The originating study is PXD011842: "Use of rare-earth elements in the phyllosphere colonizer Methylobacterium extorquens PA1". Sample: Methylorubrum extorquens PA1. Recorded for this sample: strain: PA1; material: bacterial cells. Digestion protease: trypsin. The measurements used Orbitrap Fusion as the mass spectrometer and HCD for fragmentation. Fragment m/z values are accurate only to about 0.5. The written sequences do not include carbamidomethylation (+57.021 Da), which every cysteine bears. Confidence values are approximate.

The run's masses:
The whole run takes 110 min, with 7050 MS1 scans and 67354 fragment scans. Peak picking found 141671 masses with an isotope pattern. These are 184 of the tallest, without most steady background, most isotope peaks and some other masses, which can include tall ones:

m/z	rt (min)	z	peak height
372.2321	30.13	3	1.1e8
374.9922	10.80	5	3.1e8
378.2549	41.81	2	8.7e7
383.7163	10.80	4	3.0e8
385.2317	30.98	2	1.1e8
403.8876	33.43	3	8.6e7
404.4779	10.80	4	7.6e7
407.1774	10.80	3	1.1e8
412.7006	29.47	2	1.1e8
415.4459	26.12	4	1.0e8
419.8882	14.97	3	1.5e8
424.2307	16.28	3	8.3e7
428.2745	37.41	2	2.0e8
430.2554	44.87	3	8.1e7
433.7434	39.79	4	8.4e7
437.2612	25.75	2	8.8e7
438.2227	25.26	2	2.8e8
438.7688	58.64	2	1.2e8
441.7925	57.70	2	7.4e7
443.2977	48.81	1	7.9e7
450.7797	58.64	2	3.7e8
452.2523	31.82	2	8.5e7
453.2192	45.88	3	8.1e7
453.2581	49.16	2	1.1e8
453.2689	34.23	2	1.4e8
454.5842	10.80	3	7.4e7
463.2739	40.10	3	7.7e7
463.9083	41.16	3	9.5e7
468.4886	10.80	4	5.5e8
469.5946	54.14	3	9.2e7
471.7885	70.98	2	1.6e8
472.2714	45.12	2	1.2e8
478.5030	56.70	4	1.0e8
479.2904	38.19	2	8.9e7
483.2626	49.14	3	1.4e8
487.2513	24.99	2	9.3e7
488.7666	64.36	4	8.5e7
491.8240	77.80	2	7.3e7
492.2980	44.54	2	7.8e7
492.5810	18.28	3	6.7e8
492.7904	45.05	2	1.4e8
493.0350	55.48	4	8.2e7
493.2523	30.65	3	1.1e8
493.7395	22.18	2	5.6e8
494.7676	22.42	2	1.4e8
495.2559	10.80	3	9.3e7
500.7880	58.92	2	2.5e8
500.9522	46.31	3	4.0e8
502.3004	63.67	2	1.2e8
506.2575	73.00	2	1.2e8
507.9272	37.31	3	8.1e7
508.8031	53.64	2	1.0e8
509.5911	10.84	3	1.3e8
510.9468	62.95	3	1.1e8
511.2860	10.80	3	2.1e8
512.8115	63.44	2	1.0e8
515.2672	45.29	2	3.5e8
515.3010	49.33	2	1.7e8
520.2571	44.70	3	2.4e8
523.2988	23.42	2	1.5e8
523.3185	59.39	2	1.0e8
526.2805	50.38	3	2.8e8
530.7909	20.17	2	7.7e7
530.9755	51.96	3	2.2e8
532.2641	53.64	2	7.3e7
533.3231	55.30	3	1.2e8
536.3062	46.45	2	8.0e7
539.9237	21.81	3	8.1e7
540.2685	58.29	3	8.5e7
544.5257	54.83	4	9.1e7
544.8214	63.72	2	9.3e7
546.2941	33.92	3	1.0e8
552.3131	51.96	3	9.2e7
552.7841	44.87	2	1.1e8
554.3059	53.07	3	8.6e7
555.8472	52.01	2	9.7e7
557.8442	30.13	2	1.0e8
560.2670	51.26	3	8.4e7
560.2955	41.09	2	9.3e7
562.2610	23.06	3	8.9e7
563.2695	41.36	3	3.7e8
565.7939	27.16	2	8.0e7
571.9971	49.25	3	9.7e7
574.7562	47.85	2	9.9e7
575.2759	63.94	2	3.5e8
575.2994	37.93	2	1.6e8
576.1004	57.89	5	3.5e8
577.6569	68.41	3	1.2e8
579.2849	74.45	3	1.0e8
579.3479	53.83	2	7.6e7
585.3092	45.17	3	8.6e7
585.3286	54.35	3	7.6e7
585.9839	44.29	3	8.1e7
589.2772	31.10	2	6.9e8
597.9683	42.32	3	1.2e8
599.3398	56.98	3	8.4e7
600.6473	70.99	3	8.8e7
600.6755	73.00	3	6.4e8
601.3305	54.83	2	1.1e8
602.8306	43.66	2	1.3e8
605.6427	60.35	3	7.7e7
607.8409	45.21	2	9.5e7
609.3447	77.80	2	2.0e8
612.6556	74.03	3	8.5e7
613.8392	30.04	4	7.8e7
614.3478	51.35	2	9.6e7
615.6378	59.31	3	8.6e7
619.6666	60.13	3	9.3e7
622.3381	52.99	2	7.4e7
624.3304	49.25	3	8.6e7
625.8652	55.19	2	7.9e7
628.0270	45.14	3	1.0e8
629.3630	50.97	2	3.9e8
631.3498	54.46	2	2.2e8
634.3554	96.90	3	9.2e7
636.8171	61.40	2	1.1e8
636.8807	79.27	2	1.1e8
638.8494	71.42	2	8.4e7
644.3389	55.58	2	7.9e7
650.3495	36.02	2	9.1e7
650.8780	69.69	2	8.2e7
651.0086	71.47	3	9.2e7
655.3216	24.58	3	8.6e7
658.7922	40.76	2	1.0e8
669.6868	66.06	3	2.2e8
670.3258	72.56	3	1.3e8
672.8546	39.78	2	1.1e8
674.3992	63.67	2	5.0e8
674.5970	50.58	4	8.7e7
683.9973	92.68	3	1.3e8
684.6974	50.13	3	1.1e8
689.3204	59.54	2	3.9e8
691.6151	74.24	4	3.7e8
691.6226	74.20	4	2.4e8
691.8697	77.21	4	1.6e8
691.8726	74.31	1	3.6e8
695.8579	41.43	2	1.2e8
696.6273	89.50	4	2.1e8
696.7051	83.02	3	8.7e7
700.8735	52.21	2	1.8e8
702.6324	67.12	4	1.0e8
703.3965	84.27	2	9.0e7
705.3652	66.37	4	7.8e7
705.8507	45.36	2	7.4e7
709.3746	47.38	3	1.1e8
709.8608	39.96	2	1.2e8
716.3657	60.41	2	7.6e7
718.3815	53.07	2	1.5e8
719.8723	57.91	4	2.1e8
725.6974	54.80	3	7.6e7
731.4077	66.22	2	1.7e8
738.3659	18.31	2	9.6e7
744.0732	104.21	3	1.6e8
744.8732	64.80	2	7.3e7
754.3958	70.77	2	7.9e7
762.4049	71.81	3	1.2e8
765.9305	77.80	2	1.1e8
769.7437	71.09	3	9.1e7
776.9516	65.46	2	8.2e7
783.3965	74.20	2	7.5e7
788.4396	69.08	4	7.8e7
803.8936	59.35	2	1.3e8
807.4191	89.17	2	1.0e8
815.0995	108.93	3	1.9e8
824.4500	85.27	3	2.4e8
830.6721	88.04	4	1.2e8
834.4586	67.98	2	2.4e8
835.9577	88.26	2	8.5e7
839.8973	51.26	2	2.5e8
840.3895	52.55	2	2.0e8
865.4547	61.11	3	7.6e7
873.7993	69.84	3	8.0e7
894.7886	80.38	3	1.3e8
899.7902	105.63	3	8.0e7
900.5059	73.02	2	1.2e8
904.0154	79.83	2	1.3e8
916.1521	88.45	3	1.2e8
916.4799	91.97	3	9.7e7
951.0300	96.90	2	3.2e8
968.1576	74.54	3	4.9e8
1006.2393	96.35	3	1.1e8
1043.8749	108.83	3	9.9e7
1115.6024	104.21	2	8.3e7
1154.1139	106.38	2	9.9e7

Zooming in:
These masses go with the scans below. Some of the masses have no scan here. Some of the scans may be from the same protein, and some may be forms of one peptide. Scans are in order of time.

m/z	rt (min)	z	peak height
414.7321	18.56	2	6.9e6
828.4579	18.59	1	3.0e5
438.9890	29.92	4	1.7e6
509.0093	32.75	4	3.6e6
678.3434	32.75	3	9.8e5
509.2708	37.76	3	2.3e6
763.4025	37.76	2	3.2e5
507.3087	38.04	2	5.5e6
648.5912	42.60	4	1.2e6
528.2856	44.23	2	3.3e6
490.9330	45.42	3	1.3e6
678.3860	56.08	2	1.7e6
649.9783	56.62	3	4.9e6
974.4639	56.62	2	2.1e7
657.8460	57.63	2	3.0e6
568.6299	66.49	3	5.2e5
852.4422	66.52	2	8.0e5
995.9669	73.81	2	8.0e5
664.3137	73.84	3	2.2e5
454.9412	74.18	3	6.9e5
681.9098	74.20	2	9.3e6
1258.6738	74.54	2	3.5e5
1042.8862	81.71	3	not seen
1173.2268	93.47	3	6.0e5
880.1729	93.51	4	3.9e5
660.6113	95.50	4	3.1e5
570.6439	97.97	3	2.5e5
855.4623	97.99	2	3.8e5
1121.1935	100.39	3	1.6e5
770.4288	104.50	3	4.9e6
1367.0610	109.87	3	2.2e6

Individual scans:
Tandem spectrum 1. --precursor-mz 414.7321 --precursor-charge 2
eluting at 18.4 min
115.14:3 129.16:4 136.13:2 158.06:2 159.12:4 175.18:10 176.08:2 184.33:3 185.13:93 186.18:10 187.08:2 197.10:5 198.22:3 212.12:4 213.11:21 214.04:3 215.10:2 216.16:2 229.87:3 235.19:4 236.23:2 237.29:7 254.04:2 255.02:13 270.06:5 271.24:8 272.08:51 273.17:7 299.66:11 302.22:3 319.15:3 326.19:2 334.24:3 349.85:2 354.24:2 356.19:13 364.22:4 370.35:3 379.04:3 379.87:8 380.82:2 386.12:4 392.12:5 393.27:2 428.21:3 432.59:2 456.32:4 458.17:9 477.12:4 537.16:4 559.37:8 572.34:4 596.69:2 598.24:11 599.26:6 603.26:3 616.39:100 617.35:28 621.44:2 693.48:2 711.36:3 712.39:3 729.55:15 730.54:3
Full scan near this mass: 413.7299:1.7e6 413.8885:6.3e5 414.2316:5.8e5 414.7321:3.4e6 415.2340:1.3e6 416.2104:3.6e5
Assignments: [(175.18, "y1 +R"), (272.08, "y2 +P"), (458.17, "y4 +GE"), (559.37, "y5 +T"), (616.39, "y6 +G"), (729.55, "y7 +L"), (213.11, "b2 +VL"), (270.06, "b3 +G"), (428.21, "b5 +TG"), (158.06, "y1-NH3"), (255.02, "y2-NH3"), (598.24, "y6-H2O"), (299.66, "y6-H2O 2+"), (711.36, "y7-H2O"), (356.19, "y7-H2O 2+"), (185.13, "a2"), (617.35, "y6 isotope"), (730.54, "y7 isotope")]
Matches:
#1 VLGTGEPR (99%)
Protein: methylmalonyl-CoA epimerase (epm, Q84FV9, Methylorubrum extorquens)

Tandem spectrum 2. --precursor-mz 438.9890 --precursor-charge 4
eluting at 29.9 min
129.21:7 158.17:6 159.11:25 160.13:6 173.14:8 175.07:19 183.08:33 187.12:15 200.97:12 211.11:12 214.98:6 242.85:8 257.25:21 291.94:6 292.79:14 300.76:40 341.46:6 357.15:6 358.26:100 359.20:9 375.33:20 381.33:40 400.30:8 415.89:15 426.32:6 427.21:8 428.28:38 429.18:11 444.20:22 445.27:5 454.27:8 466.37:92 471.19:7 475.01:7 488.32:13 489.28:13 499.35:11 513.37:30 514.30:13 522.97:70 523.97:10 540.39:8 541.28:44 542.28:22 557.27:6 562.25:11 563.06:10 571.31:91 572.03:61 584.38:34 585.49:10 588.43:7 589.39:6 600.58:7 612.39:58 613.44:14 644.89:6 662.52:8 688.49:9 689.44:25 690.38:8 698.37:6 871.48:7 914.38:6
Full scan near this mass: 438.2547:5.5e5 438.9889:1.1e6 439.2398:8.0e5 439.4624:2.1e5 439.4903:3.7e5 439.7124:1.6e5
Assignments: [(175.07, "y1 +R"), (444.20, "y4 +PTA"), (300.76, "y5 2+ +R"), (358.26, "y6 2+ +D"), (415.89, "y7 2+ +D"), (466.37, "y8 2+ +T"), (522.97, "y9 2+ +L"), (571.31, "y10 2+ +P"), (381.33, "y10 3+"), (357.15, "b3 +ARE"), (428.28, "b4 +A"), (541.28, "b5 +L"), (612.39, "b6 +A"), (158.17, "y1-NH3"), (426.32, "y4-H2O"), (427.21, "y4-NH3"), (698.37, "y6-NH3"), (914.38, "y8-NH3"), (562.25, "y10-H2O 2+"), (211.11, "b2-NH3"), (429.18, "b4 isotope"), (445.27, "y4 isotope"), (613.44, "b6 isotope")]
Matches:
#1 AREALAPLTDDRPTAR (99%)
Protein: Heme biosynthesis protein HemY (KEC54_03980, A0AAX3WJA2, Methylorubrum extorquens)

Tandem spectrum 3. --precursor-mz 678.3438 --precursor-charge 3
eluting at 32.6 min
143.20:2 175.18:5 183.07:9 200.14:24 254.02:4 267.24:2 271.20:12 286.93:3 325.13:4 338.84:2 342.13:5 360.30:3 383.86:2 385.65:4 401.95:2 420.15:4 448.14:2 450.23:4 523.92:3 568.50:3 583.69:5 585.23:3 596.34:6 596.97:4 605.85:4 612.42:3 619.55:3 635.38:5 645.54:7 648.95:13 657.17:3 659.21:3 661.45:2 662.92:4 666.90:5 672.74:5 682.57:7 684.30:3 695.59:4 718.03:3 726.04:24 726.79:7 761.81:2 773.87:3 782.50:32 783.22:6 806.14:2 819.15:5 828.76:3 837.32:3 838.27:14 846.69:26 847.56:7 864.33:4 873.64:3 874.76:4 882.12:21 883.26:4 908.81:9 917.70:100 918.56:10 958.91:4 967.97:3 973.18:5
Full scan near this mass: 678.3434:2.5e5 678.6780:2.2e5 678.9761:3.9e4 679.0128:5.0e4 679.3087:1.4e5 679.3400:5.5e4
Assignments: [(175.18, "y1 +R"), (596.34, "y10 2+"), (682.57, "y12 2+ +GD"), (726.04, "y13 2+ +S"), (782.50, "y14 2+ +I"), (846.69, "y15 2+ +Q"), (882.12, "y16 2+ +A"), (917.70, "y17 2+ +A"), (200.14, "b2 +AQ"), (271.20, "b3 +A"), (342.13, "b4 +A"), (183.07, "b2-NH3"), (908.81, "y17-H2O 2+ or y17-NH3 2+")]
Matches:
#1 AQAAQISGDRDAAEQAFKR (99%)
Protein: Heme biosynthesis protein HemY (KEC54_03980, A0AAX3WJA2, Methylorubrum extorquens)

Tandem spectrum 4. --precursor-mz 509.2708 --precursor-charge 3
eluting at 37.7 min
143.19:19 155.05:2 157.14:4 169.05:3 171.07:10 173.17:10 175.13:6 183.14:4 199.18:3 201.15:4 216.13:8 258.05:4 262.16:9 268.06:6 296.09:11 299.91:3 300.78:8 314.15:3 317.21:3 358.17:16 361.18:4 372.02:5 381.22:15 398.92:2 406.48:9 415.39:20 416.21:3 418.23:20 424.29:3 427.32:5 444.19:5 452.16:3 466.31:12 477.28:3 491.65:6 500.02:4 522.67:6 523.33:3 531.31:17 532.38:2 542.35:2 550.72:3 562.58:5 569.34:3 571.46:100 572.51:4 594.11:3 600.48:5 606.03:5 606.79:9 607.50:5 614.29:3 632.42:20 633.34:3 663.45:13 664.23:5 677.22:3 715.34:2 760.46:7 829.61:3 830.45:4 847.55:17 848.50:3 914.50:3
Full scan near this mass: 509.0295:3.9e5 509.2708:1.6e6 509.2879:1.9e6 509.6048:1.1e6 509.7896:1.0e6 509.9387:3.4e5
Against scan 2, the neutral mass is about 227.14 Da lighter. Recurring here: scan 2's y1, y4, y5 2+, y6 2+, y10 2+ and y10 3+. Moved by the same mass: that scan's b4 to 201.15 (b2 here), b5 to 314.15 (b3 here).
Assignments: [(175.13, "y1 +R"), (444.19, "y4 +PTA"), (600.48, "y5 +R"), (300.78, "y5 2+"), (715.34, "y6 +D"), (358.17, "y6 2+"), (830.45, "y7 +D"), (571.46, "y10 2+ +PLT"), (381.22, "y10 3+"), (606.79, "y11 2+ +A"), (663.45, "y12 2+ +L"), (201.15, "b2 +EA"), (314.15, "b3 +L"), (406.48, "b8 2+"), (157.14, "y1-H2O"), (296.09, "b3-H2O"), (173.17, "a2"), (466.31, "y8 2+ or y13 3+")]
Matches:
#1 EALAPLTDDRPTAR (99%)
Protein: Heme biosynthesis protein HemY (KEC54_03980, A0AAX3WJA2, Methylorubrum extorquens)

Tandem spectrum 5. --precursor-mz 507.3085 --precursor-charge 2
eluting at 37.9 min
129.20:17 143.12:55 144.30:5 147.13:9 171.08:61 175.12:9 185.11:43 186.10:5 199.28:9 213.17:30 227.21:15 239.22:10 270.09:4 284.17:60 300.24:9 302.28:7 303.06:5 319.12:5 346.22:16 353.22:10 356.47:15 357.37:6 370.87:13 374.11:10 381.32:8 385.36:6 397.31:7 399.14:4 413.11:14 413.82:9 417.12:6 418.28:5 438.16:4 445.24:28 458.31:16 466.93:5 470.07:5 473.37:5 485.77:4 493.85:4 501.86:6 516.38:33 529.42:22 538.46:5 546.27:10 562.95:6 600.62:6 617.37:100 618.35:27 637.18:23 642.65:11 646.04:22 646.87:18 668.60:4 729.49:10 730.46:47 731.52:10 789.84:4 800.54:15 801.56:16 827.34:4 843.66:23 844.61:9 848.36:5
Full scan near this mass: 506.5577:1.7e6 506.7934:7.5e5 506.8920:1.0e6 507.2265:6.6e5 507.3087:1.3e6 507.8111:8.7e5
Assignments: [(175.12, "y1 +R"), (374.11, "y3 +AQ"), (445.24, "y4 +A"), (516.38, "y5 +A"), (617.37, "y6 +T"), (730.46, "y7 +L"), (843.66, "y8 +L"), (171.08, "b2 +AV"), (284.17, "b3 +L"), (397.31, "b4 +L"), (143.12, "a2"), (618.35, "y6 isotope"), (731.52, "y7 isotope"), (844.61, "y8 isotope")]
Matches:
#1 AVLLTAAAQR (99%)
Protein: Heme biosynthesis protein HemY (KEC54_03980, A0AAX3WJA2, Methylorubrum extorquens)

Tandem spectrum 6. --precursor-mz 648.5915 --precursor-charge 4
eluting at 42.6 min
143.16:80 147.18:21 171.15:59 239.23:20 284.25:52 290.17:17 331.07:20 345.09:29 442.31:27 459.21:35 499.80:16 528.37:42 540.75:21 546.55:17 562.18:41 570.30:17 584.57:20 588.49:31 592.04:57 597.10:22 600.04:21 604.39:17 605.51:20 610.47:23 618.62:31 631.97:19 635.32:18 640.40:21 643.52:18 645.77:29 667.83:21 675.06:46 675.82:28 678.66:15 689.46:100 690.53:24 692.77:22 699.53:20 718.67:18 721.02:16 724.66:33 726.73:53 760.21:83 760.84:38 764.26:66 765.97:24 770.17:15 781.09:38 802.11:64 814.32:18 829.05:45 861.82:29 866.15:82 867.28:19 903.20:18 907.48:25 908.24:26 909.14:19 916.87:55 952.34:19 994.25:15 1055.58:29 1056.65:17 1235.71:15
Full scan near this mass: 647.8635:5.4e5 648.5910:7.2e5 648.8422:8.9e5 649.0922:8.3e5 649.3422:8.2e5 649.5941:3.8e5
Assignments: [(147.18, "y1 +K"), (331.07, "y3 +AL"), (459.21, "y4 +Q"), (588.49, "y5 +E"), (689.46, "y6 +T"), (675.06, "y19 3+"), (770.17, "y22 3+ +LTA"), (171.15, "b2 +AV"), (284.25, "b3 +L"), (640.40, "b7"), (760.21, "b15 2+"), (866.15, "b17 2+ +PD"), (916.87, "b18 2+ +T"), (952.34, "b19 2+ +A"), (635.32, "b19 3+"), (442.31, "y4-NH3"), (570.30, "y5-H2O"), (1055.58, "y10-H2O"), (907.48, "b18-H2O 2+"), (143.16, "a2"), (690.53, "y6 isotope"), (1056.65, "y10-H2O isotope")]
Matches:
#1 AVLLTAAAQRHEAGEPDTATEQALK (99%)
Protein: Heme biosynthesis protein HemY (KEC54_03980, A0AAX3WJA2, Methylorubrum extorquens)

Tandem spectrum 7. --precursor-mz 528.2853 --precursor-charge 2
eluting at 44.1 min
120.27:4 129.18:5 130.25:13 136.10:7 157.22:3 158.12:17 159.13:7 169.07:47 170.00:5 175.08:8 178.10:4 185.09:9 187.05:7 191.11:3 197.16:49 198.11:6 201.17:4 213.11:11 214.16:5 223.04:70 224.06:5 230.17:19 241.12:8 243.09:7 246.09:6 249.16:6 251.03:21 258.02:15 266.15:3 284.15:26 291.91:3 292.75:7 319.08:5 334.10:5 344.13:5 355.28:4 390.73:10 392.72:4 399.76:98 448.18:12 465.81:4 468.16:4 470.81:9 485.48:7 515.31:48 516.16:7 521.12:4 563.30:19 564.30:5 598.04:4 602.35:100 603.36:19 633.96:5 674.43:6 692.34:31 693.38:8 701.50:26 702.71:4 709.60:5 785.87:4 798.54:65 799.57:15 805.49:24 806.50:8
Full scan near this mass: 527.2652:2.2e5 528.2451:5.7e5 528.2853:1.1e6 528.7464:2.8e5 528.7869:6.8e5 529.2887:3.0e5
Assignments: [(175.08, "y1 +R"), (319.08, "y3 +SG"), (515.31, "y5 +PV"), (602.35, "y6 +S"), (701.50, "y7 +V"), (798.54, "y8 +P"), (399.76, "y8 2+"), (258.02, "b2 +WA"), (355.28, "b3 +P"), (157.22, "y1-H2O"), (158.12, "y1-NH3"), (390.73, "y8-H2O 2+"), (230.17, "a2"), (516.16, "y5 isotope"), (603.36, "y6 isotope"), (799.57, "y8 isotope")]
Matches:
#1 WAPVSPVSGR (99%)
Protein: Heme biosynthesis protein HemY (KEC54_03980, A0AAX3WJA2, Methylorubrum extorquens)

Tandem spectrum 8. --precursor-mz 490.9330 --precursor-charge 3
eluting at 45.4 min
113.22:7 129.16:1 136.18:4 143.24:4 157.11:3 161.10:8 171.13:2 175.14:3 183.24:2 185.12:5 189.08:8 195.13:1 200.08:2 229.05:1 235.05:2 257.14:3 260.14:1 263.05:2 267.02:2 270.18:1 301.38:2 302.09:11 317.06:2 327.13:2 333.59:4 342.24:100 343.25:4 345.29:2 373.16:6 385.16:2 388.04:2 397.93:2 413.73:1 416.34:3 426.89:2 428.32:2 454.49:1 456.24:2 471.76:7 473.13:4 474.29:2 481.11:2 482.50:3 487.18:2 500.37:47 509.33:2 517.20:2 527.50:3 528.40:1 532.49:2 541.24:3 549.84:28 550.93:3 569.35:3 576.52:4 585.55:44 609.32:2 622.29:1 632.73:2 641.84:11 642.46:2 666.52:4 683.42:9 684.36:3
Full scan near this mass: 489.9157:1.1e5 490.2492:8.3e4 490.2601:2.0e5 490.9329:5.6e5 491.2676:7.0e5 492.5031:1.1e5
Assignments: [(175.14, "y1 +R"), (683.42, "y6"), (342.24, "y6 2+"), (471.76, "y9 2+ +SGD"), (500.37, "y10 2+ +G"), (549.84, "y11 2+ +V"), (585.55, "y12 2+ +A"), (641.84, "y13 2+ +I"), (189.08, "b2 +GM"), (302.09, "b3 +I"), (373.16, "b4 +A"), (157.11, "y1-H2O"), (569.35, "y5-NH3"), (161.10, "a2"), (684.36, "y6 isotope")]
Matches:
#1 GMIAVGSGDPLAARR (99%)
Protein: Heme biosynthesis protein HemY (KEC54_03980, A0AAX3WJA2, Methylorubrum extorquens)

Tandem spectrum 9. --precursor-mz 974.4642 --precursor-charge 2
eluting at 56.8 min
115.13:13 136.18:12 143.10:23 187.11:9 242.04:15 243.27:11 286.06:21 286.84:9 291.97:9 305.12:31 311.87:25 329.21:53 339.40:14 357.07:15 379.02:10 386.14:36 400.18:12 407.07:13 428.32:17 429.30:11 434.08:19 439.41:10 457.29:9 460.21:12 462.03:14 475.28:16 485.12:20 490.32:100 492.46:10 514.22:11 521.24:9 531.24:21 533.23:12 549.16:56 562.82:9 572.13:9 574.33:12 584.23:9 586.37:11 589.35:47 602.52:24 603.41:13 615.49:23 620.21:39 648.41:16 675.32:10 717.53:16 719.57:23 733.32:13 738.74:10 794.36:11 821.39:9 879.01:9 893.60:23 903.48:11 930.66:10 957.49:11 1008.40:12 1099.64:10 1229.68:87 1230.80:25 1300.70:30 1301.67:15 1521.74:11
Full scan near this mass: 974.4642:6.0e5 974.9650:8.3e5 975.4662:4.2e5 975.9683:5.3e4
Assignments: [(305.12, "y3 +TGK"), (490.32, "y5 +GQ"), (589.35, "y6 +V"), (717.53, "y7 +Q"), (903.48, "y8 +W"), (1229.68, "y11 +PND"), (615.49, "y11 2+"), (1300.70, "y12 +A"), (143.10, "b2 +AA"), (428.32, "b5 +VDA"), (648.41, "b7 +GY"), (187.11, "y2-NH3"), (115.13, "a2"), (329.21, "a4"), (457.29, "a6"), (136.18, "Y immonium"), (1230.80, "y11 isotope"), (1301.67, "y12 isotope")]
Matches:
#1 AAVDAGYAPNDWQVGQTGK (99%)
Protein: Electron transfer flavoprotein subunit alpha (Mchl_1823, B7KV15, Methylorubrum extorquens)

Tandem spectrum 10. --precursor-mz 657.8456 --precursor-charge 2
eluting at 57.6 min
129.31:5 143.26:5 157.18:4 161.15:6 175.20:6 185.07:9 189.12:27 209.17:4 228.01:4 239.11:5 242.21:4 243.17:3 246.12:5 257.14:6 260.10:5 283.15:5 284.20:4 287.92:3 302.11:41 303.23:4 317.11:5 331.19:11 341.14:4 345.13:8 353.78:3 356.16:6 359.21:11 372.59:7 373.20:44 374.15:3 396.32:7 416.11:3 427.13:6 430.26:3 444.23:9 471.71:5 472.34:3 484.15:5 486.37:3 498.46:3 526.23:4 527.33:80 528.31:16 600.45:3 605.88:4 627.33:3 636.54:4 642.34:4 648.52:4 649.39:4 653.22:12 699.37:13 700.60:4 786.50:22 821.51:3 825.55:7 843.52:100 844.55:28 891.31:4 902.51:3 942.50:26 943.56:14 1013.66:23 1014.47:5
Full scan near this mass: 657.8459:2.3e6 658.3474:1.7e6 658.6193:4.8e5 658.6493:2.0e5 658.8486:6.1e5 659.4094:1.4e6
Against scan 8, the neutral mass is about 156.10 Da lighter. Recurring here: scan 8's b2, b3, b4 and y1. Moved by the same mass: scan 8's y6 to 527.33 (y5 here).
Assignments: [(175.20, "y1 +R"), (246.12, "y2 +A"), (317.11, "y3 +A"), (430.26, "y4 +L"), (527.33, "y5 +P"), (642.34, "y6 +D"), (699.37, "y7 +G"), (786.50, "y8 +S"), (843.52, "y9 +G"), (942.50, "y10 +V"), (1013.66, "y11 +A"), (189.12, "b2 +GM"), (302.11, "b3 +I"), (373.20, "b4 +A"), (472.34, "b5 +V"), (157.18, "y1-H2O"), (161.15, "a2"), (345.13, "a4"), (444.23, "a5"), (374.15, "b4 isotope"), (528.31, "y5 isotope"), (844.55, "y9 isotope"), (943.56, "y10 isotope"), (1014.47, "y11 isotope")]
Matches:
#1 GMIAVGSGDPLAAR (99%)
Protein: Heme biosynthesis protein HemY (KEC54_03980, A0AAX3WJA2, Methylorubrum extorquens)

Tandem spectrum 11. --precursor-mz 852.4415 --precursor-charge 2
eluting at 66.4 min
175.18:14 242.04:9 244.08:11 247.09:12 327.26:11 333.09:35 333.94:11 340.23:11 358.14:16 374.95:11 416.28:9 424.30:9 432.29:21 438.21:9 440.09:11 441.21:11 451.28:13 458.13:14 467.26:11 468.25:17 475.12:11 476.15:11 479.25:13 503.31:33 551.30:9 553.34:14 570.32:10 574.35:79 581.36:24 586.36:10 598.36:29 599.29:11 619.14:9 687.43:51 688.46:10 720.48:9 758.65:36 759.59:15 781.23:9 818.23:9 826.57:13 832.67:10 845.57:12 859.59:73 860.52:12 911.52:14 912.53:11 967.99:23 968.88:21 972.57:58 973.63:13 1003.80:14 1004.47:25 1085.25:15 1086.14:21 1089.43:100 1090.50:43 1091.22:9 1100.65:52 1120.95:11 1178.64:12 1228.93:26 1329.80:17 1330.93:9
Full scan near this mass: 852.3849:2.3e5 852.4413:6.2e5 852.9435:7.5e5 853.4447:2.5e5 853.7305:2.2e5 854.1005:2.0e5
Assignments: [(175.18, "y1 +R"), (333.09, "y3 +SA"), (432.29, "y4 +V"), (503.31, "y5 +A"), (574.35, "y6 +A"), (687.43, "y7 +L"), (758.65, "y8 +A"), (859.59, "y9 +T"), (972.57, "y10 +L"), (1100.65, "y11 +Q"), (1329.80, "y13 +TQ"), (247.09, "b2 +MD"), (476.15, "b4 +QT"), (358.14, "b3-NH3"), (458.13, "b4-H2O"), (688.46, "y7 isotope"), (759.59, "y8 isotope"), (860.52, "y9 isotope"), (973.63, "y10 isotope"), (1330.93, "y13 isotope")]
Matches:
#1 MDQTQQLTALAAVSAR (99%)
Protein: Uncharacterized protein (BK022_04880, A0A1S1P8M5, Methylorubrum extorquens)

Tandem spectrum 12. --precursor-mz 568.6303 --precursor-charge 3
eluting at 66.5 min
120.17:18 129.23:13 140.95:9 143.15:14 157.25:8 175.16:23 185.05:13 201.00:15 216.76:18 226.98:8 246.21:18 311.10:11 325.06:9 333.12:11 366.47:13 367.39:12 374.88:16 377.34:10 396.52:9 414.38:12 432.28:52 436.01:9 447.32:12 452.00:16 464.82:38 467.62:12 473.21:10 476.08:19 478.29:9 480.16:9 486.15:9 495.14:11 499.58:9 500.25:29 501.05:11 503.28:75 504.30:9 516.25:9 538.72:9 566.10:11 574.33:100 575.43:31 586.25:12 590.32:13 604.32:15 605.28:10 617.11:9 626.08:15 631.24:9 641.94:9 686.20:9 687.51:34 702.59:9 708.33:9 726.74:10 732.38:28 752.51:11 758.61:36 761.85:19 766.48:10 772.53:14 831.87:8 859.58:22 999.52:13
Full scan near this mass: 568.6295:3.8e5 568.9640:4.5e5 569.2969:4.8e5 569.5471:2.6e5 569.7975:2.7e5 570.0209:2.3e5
Same neutral mass as scan 11, at another charge and at about the same time. Recurring here: that scan's y1, y3, y4, y5, y6, y7, y8 and y9.
Assignments: [(175.16, "y1 +R"), (246.21, "y2 +A"), (333.12, "y3 +S"), (432.28, "y4 +V"), (216.76, "y4 2+"), (503.28, "y5 +A"), (574.33, "y6 +A"), (687.51, "y7 +L"), (758.61, "y8 +A"), (859.58, "y9 +T"), (604.32, "b5"), (732.38, "b6 +Q"), (566.10, "b10 2+"), (586.25, "b5-H2O"), (464.82, "b8-H2O 2+"), (999.52, "b9-H2O"), (504.30, "y5 isotope"), (575.43, "y6 isotope")]
Matches:
#1 MDQTQQLTALAAVSAR (99%)
Protein: Uncharacterized protein (BK022_04880, A0A1S1P8M5, Methylorubrum extorquens)

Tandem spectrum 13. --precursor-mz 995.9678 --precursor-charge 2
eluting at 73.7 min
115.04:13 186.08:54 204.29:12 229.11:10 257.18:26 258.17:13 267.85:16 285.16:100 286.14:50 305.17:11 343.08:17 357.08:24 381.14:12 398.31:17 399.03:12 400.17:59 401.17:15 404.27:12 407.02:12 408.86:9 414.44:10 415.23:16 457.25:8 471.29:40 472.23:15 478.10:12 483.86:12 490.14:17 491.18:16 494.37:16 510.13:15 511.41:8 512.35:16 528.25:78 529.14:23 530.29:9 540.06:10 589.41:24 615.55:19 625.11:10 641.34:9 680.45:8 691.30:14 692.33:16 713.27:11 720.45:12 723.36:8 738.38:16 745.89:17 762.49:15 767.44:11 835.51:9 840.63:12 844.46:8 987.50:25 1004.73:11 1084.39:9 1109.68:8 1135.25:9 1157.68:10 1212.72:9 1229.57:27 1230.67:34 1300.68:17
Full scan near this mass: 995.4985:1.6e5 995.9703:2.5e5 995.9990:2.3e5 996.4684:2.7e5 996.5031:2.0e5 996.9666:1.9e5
Relative to scan 9, this peptide measures about 43.01 Da heavier. Recurring here: that scan's y3, y5, y6, y11, y11 2+ and y12. Shifted by that mass: scan 9's b2 to 186.08, b5 to 471.29, b7 to 691.30.
Assignments: [(305.17, "y3 +TGK"), (490.14, "y5 +GQ"), (589.41, "y6 +V"), (1229.57, "y11"), (615.55, "y11 2+"), (1300.68, "y12 +A"), (115.04, "b1 +[+43.0058]-A"), (186.08, "b2 +A"), (285.16, "b3 +V"), (400.17, "b4 +D"), (471.29, "b5 +A"), (528.25, "b6 +G"), (691.30, "b7 +Y"), (762.49, "b8 +A"), (415.23, "y4-H2O"), (257.18, "a3"), (401.17, "b4 isotope"), (529.14, "b6 isotope")]
Matches:
#1 [+43.0058]-AAVDAGYAPNDWQVGQTGK (90%)
Protein: Electron transfer flavoprotein subunit alpha (Mchl_1823, B7KV15, Methylorubrum extorquens)

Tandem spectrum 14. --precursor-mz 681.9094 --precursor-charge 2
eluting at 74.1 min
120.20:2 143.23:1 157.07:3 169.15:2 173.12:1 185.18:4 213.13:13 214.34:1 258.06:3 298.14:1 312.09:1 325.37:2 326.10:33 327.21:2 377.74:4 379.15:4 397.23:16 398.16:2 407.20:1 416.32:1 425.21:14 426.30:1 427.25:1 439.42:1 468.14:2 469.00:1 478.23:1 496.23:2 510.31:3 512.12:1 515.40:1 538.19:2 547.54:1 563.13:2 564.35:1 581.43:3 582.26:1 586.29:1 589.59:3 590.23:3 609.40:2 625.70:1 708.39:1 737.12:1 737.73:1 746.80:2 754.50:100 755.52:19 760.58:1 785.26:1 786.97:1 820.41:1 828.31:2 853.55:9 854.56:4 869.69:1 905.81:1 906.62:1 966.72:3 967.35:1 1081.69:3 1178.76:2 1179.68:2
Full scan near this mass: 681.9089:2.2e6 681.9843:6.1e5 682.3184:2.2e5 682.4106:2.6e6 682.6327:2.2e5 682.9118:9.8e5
Assignments: [(754.50, "y8"), (377.74, "y8 2+"), (853.55, "y9 +V"), (966.72, "y10 +L"), (1081.69, "y11 +D"), (1178.76, "y12 +P"), (185.18, "b2 +LA"), (397.23, "b4 +PD"), (510.31, "b5 +L"), (609.40, "b6 +V"), (379.15, "b4-H2O"), (581.43, "a6"), (398.16, "b4 isotope"), (755.52, "y8 isotope"), (854.56, "y9 isotope"), (1179.68, "y12 isotope")]
Matches:
#1 LAPDLVPAAVIAGR (99%)
Protein: Heme biosynthesis protein HemY (KEC54_03980, A0AAX3WJA2, Methylorubrum extorquens)

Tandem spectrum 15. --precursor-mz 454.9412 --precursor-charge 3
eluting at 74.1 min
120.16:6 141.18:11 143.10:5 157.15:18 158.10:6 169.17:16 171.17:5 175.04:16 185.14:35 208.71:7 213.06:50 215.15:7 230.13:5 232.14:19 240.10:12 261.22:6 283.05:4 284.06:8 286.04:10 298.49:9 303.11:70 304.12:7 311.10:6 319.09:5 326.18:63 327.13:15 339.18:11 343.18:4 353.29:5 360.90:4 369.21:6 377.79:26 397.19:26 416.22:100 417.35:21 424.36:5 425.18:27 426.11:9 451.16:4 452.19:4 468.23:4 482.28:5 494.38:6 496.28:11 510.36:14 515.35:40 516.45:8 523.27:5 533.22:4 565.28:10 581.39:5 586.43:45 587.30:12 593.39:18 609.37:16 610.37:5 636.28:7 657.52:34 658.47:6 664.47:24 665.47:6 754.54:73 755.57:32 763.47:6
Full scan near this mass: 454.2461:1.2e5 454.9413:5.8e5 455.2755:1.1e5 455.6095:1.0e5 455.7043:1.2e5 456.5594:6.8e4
The same neutral mass as scan 14, at another charge and at about the same time. Recurring here: that scan's b2, b4, b5, b6, y8 and y8 2+.
Assignments: [(175.04, "y1 +R"), (232.14, "y2 +G"), (303.11, "y3 +A"), (416.22, "y4 +I"), (515.35, "y5 +V"), (586.43, "y6 +A"), (657.52, "y7 +A"), (754.54, "y8 +P"), (377.79, "y8 2+"), (185.14, "b2 +LA"), (397.19, "b4 +PD"), (510.36, "b5 +L"), (609.37, "b6 +V"), (425.18, "b9 2+ +PAA"), (215.15, "y2-NH3"), (157.15, "a2 or y1-H2O"), (417.35, "y4 isotope"), (516.45, "y5 isotope"), (587.30, "y6 isotope"), (610.37, "b6 isotope"), (658.47, "y7 isotope"), (755.57, "y8 isotope")]
Matches:
#1 LAPDLVPAAVIAGR (99%)
Protein: Heme biosynthesis protein HemY (KEC54_03980, A0AAX3WJA2, Methylorubrum extorquens)

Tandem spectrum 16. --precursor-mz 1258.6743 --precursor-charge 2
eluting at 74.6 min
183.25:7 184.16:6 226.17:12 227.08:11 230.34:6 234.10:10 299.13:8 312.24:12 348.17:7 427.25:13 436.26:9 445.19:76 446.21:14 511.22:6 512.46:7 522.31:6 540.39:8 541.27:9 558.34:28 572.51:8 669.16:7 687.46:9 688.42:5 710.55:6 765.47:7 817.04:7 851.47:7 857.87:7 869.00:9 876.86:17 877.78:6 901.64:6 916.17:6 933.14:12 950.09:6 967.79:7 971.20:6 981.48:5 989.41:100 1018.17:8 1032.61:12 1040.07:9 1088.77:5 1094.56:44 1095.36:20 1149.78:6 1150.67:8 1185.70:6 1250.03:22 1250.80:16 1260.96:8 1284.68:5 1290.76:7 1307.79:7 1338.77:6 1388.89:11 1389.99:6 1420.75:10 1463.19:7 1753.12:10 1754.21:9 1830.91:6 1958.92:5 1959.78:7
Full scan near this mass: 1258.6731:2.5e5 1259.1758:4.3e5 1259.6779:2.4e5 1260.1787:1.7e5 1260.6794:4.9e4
Assignments: [(234.10, "y2 +SK"), (348.17, "y3 +N"), (445.19, "y4 +P"), (558.34, "y5 +L"), (687.46, "y6 +E"), (1032.61, "y9 +VFV"), (1388.89, "y13"), (876.86, "y16 2+ +PEH"), (989.41, "y18 2+ +PQ"), (1094.56, "y20 2+ +PL"), (427.25, "b4"), (765.47, "b7 +LPQ"), (1185.70, "b11"), (1284.68, "b12 +V"), (541.27, "y5-NH3"), (1149.78, "y21-H2O 2+"), (183.25, "b2-H2O"), (312.24, "b3-H2O"), (522.31, "b5-H2O"), (512.46, "a5"), (1250.03, "p-H2O 2+"), (446.21, "y4 isotope"), (688.42, "y6 isotope"), (1389.99, "y13 isotope")]
Matches:
#1 VTEPLPQPEHGVTVVFVELPNSK (99%)
Protein: methylmalonyl-CoA epimerase (epm, Q84FV9, Methylorubrum extorquens)

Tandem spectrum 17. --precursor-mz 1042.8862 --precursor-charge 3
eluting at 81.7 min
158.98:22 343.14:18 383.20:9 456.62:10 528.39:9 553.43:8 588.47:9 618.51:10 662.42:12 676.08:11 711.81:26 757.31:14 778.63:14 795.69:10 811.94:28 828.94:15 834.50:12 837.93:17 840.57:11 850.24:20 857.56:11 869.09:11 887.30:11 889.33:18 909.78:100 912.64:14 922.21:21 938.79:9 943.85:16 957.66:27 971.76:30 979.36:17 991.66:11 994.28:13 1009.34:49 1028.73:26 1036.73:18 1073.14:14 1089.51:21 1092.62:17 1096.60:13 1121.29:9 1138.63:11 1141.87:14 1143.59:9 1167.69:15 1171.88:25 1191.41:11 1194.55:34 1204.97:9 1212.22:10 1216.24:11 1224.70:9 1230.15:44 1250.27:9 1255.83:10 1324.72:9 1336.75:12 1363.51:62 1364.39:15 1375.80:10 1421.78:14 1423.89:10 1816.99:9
Assignments: no assignments
Matches: no peptide assigned

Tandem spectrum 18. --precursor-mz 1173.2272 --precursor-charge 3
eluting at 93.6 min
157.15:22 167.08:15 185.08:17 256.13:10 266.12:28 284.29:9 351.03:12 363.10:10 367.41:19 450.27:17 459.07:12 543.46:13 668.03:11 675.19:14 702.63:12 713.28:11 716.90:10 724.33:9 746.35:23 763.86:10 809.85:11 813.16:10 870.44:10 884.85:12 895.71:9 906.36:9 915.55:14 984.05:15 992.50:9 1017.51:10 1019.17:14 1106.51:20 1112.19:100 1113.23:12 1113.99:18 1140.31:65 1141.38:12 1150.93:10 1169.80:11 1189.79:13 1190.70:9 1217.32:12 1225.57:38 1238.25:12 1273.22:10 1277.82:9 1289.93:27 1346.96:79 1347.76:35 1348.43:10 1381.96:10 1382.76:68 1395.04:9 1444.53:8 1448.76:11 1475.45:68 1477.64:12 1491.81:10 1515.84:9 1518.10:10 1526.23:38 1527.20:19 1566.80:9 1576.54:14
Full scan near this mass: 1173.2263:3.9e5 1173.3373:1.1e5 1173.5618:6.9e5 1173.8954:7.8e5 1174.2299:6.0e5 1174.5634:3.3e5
Assignments: [(1491.81, "y13"), (746.35, "y13 2+"), (1019.17, "y18 2+"), (1140.31, "y20 2+ +LE"), (1189.79, "y21 2+ +V"), (1225.57, "y22 2+ +A"), (1289.93, "y23 2+ +E"), (1346.96, "y24 2+ +N"), (1381.96, "y25 2+ +A"), (1475.45, "y26 2+ +W"), (1112.19, "y30 3+"), (185.08, "b2 +LA"), (167.08, "b2-H2O"), (450.27, "b5-H2O"), (157.15, "a2 or y1-H2O")]
Matches:
#1 LAPSVTWANEAVLEAQCADGEWSAATETVERR (90%)
Protein: Heme biosynthesis protein HemY (KEC54_03980, A0AAX3WJA2, Methylorubrum extorquens)

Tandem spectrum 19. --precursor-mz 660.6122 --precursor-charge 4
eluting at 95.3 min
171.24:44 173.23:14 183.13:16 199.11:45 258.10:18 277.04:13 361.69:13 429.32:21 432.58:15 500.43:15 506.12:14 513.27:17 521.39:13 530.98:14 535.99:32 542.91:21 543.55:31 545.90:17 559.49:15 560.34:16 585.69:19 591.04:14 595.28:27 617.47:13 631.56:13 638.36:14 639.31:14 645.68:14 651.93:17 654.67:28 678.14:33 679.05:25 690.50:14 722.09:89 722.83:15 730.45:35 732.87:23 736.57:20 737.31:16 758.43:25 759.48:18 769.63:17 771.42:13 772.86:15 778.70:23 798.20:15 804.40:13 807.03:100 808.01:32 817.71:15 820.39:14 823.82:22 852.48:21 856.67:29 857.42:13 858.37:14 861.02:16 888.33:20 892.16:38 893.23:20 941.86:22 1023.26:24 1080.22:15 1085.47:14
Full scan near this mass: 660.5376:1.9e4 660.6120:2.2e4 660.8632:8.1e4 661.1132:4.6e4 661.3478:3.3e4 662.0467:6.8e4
Assignments: [(678.14, "y13 2+"), (722.09, "y14 2+ +S"), (778.70, "y15 2+ +I"), (807.03, "y16 2+ +G"), (856.67, "y17 2+ +V"), (892.16, "y18 2+ +A"), (941.86, "y19 2+ +V"), (1023.26, "y20 2+ +Y"), (199.11, "b2 +VV"), (758.43, "b7"), (857.42, "b8 +V"), (171.24, "a2"), (730.45, "a7"), (595.28, "b6 or y18 3+")]
Matches:
#1 VVAPDLYVAVGISGAIQHLAGMKDSK (90%)
Protein: Electron transfer flavoprotein subunit alpha (Mchl_1823, B7KV15, Methylorubrum extorquens)

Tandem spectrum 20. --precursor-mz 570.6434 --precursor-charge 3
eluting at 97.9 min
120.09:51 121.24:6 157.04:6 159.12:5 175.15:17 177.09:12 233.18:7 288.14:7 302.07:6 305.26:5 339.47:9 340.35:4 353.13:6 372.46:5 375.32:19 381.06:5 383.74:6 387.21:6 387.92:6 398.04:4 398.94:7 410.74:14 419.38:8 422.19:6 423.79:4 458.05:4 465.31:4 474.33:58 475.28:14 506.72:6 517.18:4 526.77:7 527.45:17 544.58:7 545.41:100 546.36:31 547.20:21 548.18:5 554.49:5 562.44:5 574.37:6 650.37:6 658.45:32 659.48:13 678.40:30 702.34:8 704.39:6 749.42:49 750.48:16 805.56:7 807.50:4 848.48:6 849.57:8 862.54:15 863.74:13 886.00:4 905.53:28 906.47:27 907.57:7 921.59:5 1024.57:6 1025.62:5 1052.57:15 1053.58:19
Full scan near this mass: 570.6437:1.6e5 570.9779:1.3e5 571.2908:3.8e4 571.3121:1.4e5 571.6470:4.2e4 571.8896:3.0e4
Assignments: [(175.15, "y1 +R"), (474.33, "y4 +SVL"), (545.41, "y5 +A"), (658.45, "y6 +L"), (805.56, "y7 +F"), (862.54, "y8 +G"), (419.38, "b4"), (678.40, "b6 +QM"), (749.42, "b7 +A"), (375.32, "b7 2+"), (848.48, "b8 +V"), (905.53, "b9 +G"), (1052.57, "b10 +F"), (526.77, "b10 2+"), (650.37, "a6"), (120.09, "F immonium"), (475.28, "y4 isotope"), (546.36, "y5 isotope"), (659.48, "y6 isotope")]
Matches:
#1 [-17.0265]-QVAHQMAVGFLASVLR (99%)
Protein: Uncharacterized protein (BK022_04880, A0A1S1P8M5, Methylorubrum extorquens)

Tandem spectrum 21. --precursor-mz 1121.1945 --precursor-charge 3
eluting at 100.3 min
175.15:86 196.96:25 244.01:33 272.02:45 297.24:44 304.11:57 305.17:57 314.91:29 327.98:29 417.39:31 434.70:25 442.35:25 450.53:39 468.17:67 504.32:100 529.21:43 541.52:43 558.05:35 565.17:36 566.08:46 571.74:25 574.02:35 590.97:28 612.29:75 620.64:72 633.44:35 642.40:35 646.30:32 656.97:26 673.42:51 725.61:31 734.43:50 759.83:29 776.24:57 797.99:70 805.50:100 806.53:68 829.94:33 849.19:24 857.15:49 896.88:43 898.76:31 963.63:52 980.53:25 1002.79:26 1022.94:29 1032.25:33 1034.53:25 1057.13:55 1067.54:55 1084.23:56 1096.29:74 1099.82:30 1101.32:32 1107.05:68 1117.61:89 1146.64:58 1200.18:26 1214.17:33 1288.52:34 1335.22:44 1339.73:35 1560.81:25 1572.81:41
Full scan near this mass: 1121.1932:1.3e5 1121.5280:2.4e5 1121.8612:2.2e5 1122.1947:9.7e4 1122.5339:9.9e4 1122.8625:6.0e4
Assignments: [(175.15, "y1 +R"), (304.11, "y2 +E"), (504.32, "y4 +TV"), (633.44, "y5 +E"), (734.43, "y6 +T"), (805.50, "y7 +A"), (963.63, "y9 +SA"), (468.17, "b5"), (1107.05, "b21 2+"), (1200.18, "b22 2+ +W")]
Matches:
#1 LAPSVTWANEAVLEAQCADGEWSAATETVER (90%)
Protein: Heme biosynthesis protein HemY (KEC54_03980, A0AAX3WJA2, Methylorubrum extorquens)

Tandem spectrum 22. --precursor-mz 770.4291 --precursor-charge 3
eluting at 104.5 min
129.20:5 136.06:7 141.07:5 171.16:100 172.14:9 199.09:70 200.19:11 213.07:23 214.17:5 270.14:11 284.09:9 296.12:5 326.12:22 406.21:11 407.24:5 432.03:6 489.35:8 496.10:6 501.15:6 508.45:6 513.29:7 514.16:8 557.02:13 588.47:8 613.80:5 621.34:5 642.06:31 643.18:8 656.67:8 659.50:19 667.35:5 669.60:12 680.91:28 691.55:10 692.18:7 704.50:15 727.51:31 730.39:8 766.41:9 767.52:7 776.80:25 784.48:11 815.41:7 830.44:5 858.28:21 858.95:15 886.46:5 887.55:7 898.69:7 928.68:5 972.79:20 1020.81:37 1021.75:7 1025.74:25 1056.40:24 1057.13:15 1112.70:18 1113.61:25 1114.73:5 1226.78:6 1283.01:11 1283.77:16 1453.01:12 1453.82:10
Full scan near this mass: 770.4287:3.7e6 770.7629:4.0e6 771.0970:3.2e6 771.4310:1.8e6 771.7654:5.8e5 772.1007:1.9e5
Relative to scan 19, this peptide measures about 330.15 Da lighter. The peaks in common include scan 19's b2. Shifted by that mass, divided by the ion's charge: that scan's y13 2+ to 513.29 (y10 2+ here), y14 2+ to 557.02 (y11 2+ here), y16 2+ to 642.06 (y13 2+ here), y17 2+ to 691.55 (y14 2+ here), y19 2+ to 776.80 (y16 2+ here).
Assignments: [(406.21, "y4"), (784.48, "y7 +QHL"), (1025.74, "y10 +GAI"), (513.29, "y10 2+"), (1112.70, "y11 +S"), (557.02, "y11 2+"), (642.06, "y13 2+ +GI"), (691.55, "y14 2+ +V"), (1453.01, "y15 +A"), (776.80, "y16 2+ +V"), (858.28, "y17 2+ +Y"), (1020.81, "y20 2+ +PDL"), (680.91, "y20 3+"), (1056.40, "y21 2+ +A"), (704.50, "y21 3+"), (199.09, "b2 +VV"), (270.14, "b3 +A"), (928.68, "b9"), (129.20, "y1-H2O"), (766.41, "y7-H2O"), (171.16, "a2"), (730.39, "a7"), (136.06, "Y immonium"), (1453.82, "y15 isotope")]
Matches:
#1 VVAPDLYVAVGISGAIQHLAGMK (99%)
Protein: Electron transfer flavoprotein subunit alpha (Mchl_1823, B7KV15, Methylorubrum extorquens)

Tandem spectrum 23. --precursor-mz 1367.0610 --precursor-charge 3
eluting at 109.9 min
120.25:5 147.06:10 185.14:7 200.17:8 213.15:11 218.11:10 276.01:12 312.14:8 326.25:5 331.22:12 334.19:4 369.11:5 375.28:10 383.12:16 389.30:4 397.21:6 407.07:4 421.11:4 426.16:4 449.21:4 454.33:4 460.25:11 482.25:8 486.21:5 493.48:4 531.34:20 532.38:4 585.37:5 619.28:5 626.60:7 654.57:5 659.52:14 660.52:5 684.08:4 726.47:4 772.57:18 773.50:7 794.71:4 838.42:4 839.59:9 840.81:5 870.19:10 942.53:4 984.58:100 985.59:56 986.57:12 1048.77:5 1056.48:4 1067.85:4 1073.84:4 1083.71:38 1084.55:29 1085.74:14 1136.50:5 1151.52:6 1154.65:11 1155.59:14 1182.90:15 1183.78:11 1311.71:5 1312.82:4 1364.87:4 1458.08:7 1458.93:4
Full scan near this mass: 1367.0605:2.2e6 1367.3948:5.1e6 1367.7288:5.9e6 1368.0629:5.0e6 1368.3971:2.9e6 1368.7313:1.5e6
Assignments: [(147.06, "y1 +K"), (218.11, "y2 +A"), (331.22, "y3 +I"), (460.25, "y4 +E"), (531.34, "y5 +A"), (659.52, "y6 +Q"), (772.57, "y7 +L"), (984.58, "y9 +PD"), (1083.71, "y10 +V"), (1182.90, "y11 +V"), (213.15, "b2 +VI"), (312.14, "b3 +V"), (383.12, "b4 +A"), (482.25, "b5 +V"), (839.59, "b8 +NKD"), (1154.65, "b11 +EDA"), (626.60, "b12 2+ +P"), (1364.87, "b13 +I"), (870.19, "b16 2+ +FQV"), (200.17, "y2-H2O"), (185.14, "a2"), (454.33, "a5"), (120.25, "F immonium"), (532.38, "y5 isotope"), (660.52, "y6 isotope"), (773.50, "y7 isotope"), (985.59, "y9 isotope"), (1084.55, "y10 isotope"), (1183.78, "y11 isotope")]
Matches:
#1 VIVAVNKDEDAPIFQVADYGLVGDLFQVVPDLQAEIAK (99%)
Protein: Electron transfer flavoprotein subunit alpha (Mchl_1823, B7KV15, Methylorubrum extorquens)

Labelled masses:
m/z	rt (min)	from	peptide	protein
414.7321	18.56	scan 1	VLGTGEPR	epm
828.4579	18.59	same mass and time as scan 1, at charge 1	VLGTGEPR	epm
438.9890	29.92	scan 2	AREALAPLTDDRPTAR	Heme biosynthesis protein HemY (A0AAX3WJA2)
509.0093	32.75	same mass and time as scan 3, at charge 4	AQAAQISGDRDAAEQAFKR	Heme biosynthesis protein HemY (A0AAX3WJA2)
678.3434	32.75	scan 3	AQAAQISGDRDAAEQAFKR	Heme biosynthesis protein HemY (A0AAX3WJA2)
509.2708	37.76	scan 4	EALAPLTDDRPTAR	Heme biosynthesis protein HemY (A0AAX3WJA2)
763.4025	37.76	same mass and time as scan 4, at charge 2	EALAPLTDDRPTAR	Heme biosynthesis protein HemY (A0AAX3WJA2)
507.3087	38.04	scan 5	AVLLTAAAQR	Heme biosynthesis protein HemY (A0AAX3WJA2)
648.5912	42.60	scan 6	AVLLTAAAQRHEAGEPDTATEQALK	Heme biosynthesis protein HemY (A0AAX3WJA2)
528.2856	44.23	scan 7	WAPVSPVSGR	Heme biosynthesis protein HemY (A0AAX3WJA2)
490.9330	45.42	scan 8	GMIAVGSGDPLAARR	Heme biosynthesis protein HemY (A0AAX3WJA2)
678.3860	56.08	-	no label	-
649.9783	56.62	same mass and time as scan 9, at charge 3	AAVDAGYAPNDWQVGQTGK	Electron transfer flavoprotein subunit alpha (B7KV15)
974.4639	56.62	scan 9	AAVDAGYAPNDWQVGQTGK	Electron transfer flavoprotein subunit alpha (B7KV15)
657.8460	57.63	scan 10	GMIAVGSGDPLAAR	Heme biosynthesis protein HemY (A0AAX3WJA2)
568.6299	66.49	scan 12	MDQTQQLTALAAVSAR	Uncharacterized protein (A0A1S1P8M5)
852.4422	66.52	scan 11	MDQTQQLTALAAVSAR	Uncharacterized protein (A0A1S1P8M5)
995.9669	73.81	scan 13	[+43.0058]-AAVDAGYAPNDWQVGQTGK	Electron transfer flavoprotein subunit alpha (B7KV15)
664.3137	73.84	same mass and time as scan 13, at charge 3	[+43.0058]-AAVDAGYAPNDWQVGQTGK	Electron transfer flavoprotein subunit alpha (B7KV15)
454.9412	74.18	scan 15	LAPDLVPAAVIAGR	Heme biosynthesis protein HemY (A0AAX3WJA2)
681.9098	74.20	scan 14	LAPDLVPAAVIAGR	Heme biosynthesis protein HemY (A0AAX3WJA2)
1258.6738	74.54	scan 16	VTEPLPQPEHGVTVVFVELPNSK	epm
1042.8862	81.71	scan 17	no label	-
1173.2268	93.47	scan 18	LAPSVTWANEAVLEAQCADGEWSAATETVERR	Heme biosynthesis protein HemY (A0AAX3WJA2)
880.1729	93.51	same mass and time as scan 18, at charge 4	LAPSVTWANEAVLEAQCADGEWSAATETVERR	Heme biosynthesis protein HemY (A0AAX3WJA2)
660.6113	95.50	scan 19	VVAPDLYVAVGISGAIQHLAGMKDSK	Electron transfer flavoprotein subunit alpha (B7KV15)
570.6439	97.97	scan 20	[-17.0265]-QVAHQMAVGFLASVLR	Uncharacterized protein (A0A1S1P8M5)
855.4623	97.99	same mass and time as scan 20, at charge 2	[-17.0265]-QVAHQMAVGFLASVLR	Uncharacterized protein (A0A1S1P8M5)
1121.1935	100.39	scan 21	LAPSVTWANEAVLEAQCADGEWSAATETVER	Heme biosynthesis protein HemY (A0AAX3WJA2)
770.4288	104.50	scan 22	VVAPDLYVAVGISGAIQHLAGMK	Electron transfer flavoprotein subunit alpha (B7KV15)
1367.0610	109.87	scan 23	VIVAVNKDEDAPIFQVADYGLVGDLFQVVPDLQAEIAK	Electron transfer flavoprotein subunit alpha (B7KV15)

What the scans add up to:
- Scans 1 and 16: 2 peptides of methylmalonyl-CoA epimerase (epm, Q84FV9, Methylorubrum extorquens). These scans cover residues 30-52 and 101-108 of its 134 residues.
- Scans 2, 3, 4, 5, 6, 7, 8, 10, 14, 15, 18 and 21: 11 peptides of Heme biosynthesis protein HemY (KEC54_03980, A0AAX3WJA2, Methylorubrum extorquens). These scans cover residues 91-105, 125-143, 181-212, 228-252, 256-269, 346-361 and 407-416 of its 511 residues.
- Scans 9, 13, 19, 22 and 23: 4 peptides of Electron transfer flavoprotein subunit alpha (Mchl_1823, B7KV15, Methylorubrum extorquens). These scans cover residues 231-313 of its 317 residues.
- Scans 11, 12 and 20: 2 peptides of Uncharacterized protein (BK022_04880, A0A1S1P8M5, Methylorubrum extorquens). These scans cover residues 1-16 and 35-50 of its 102 residues.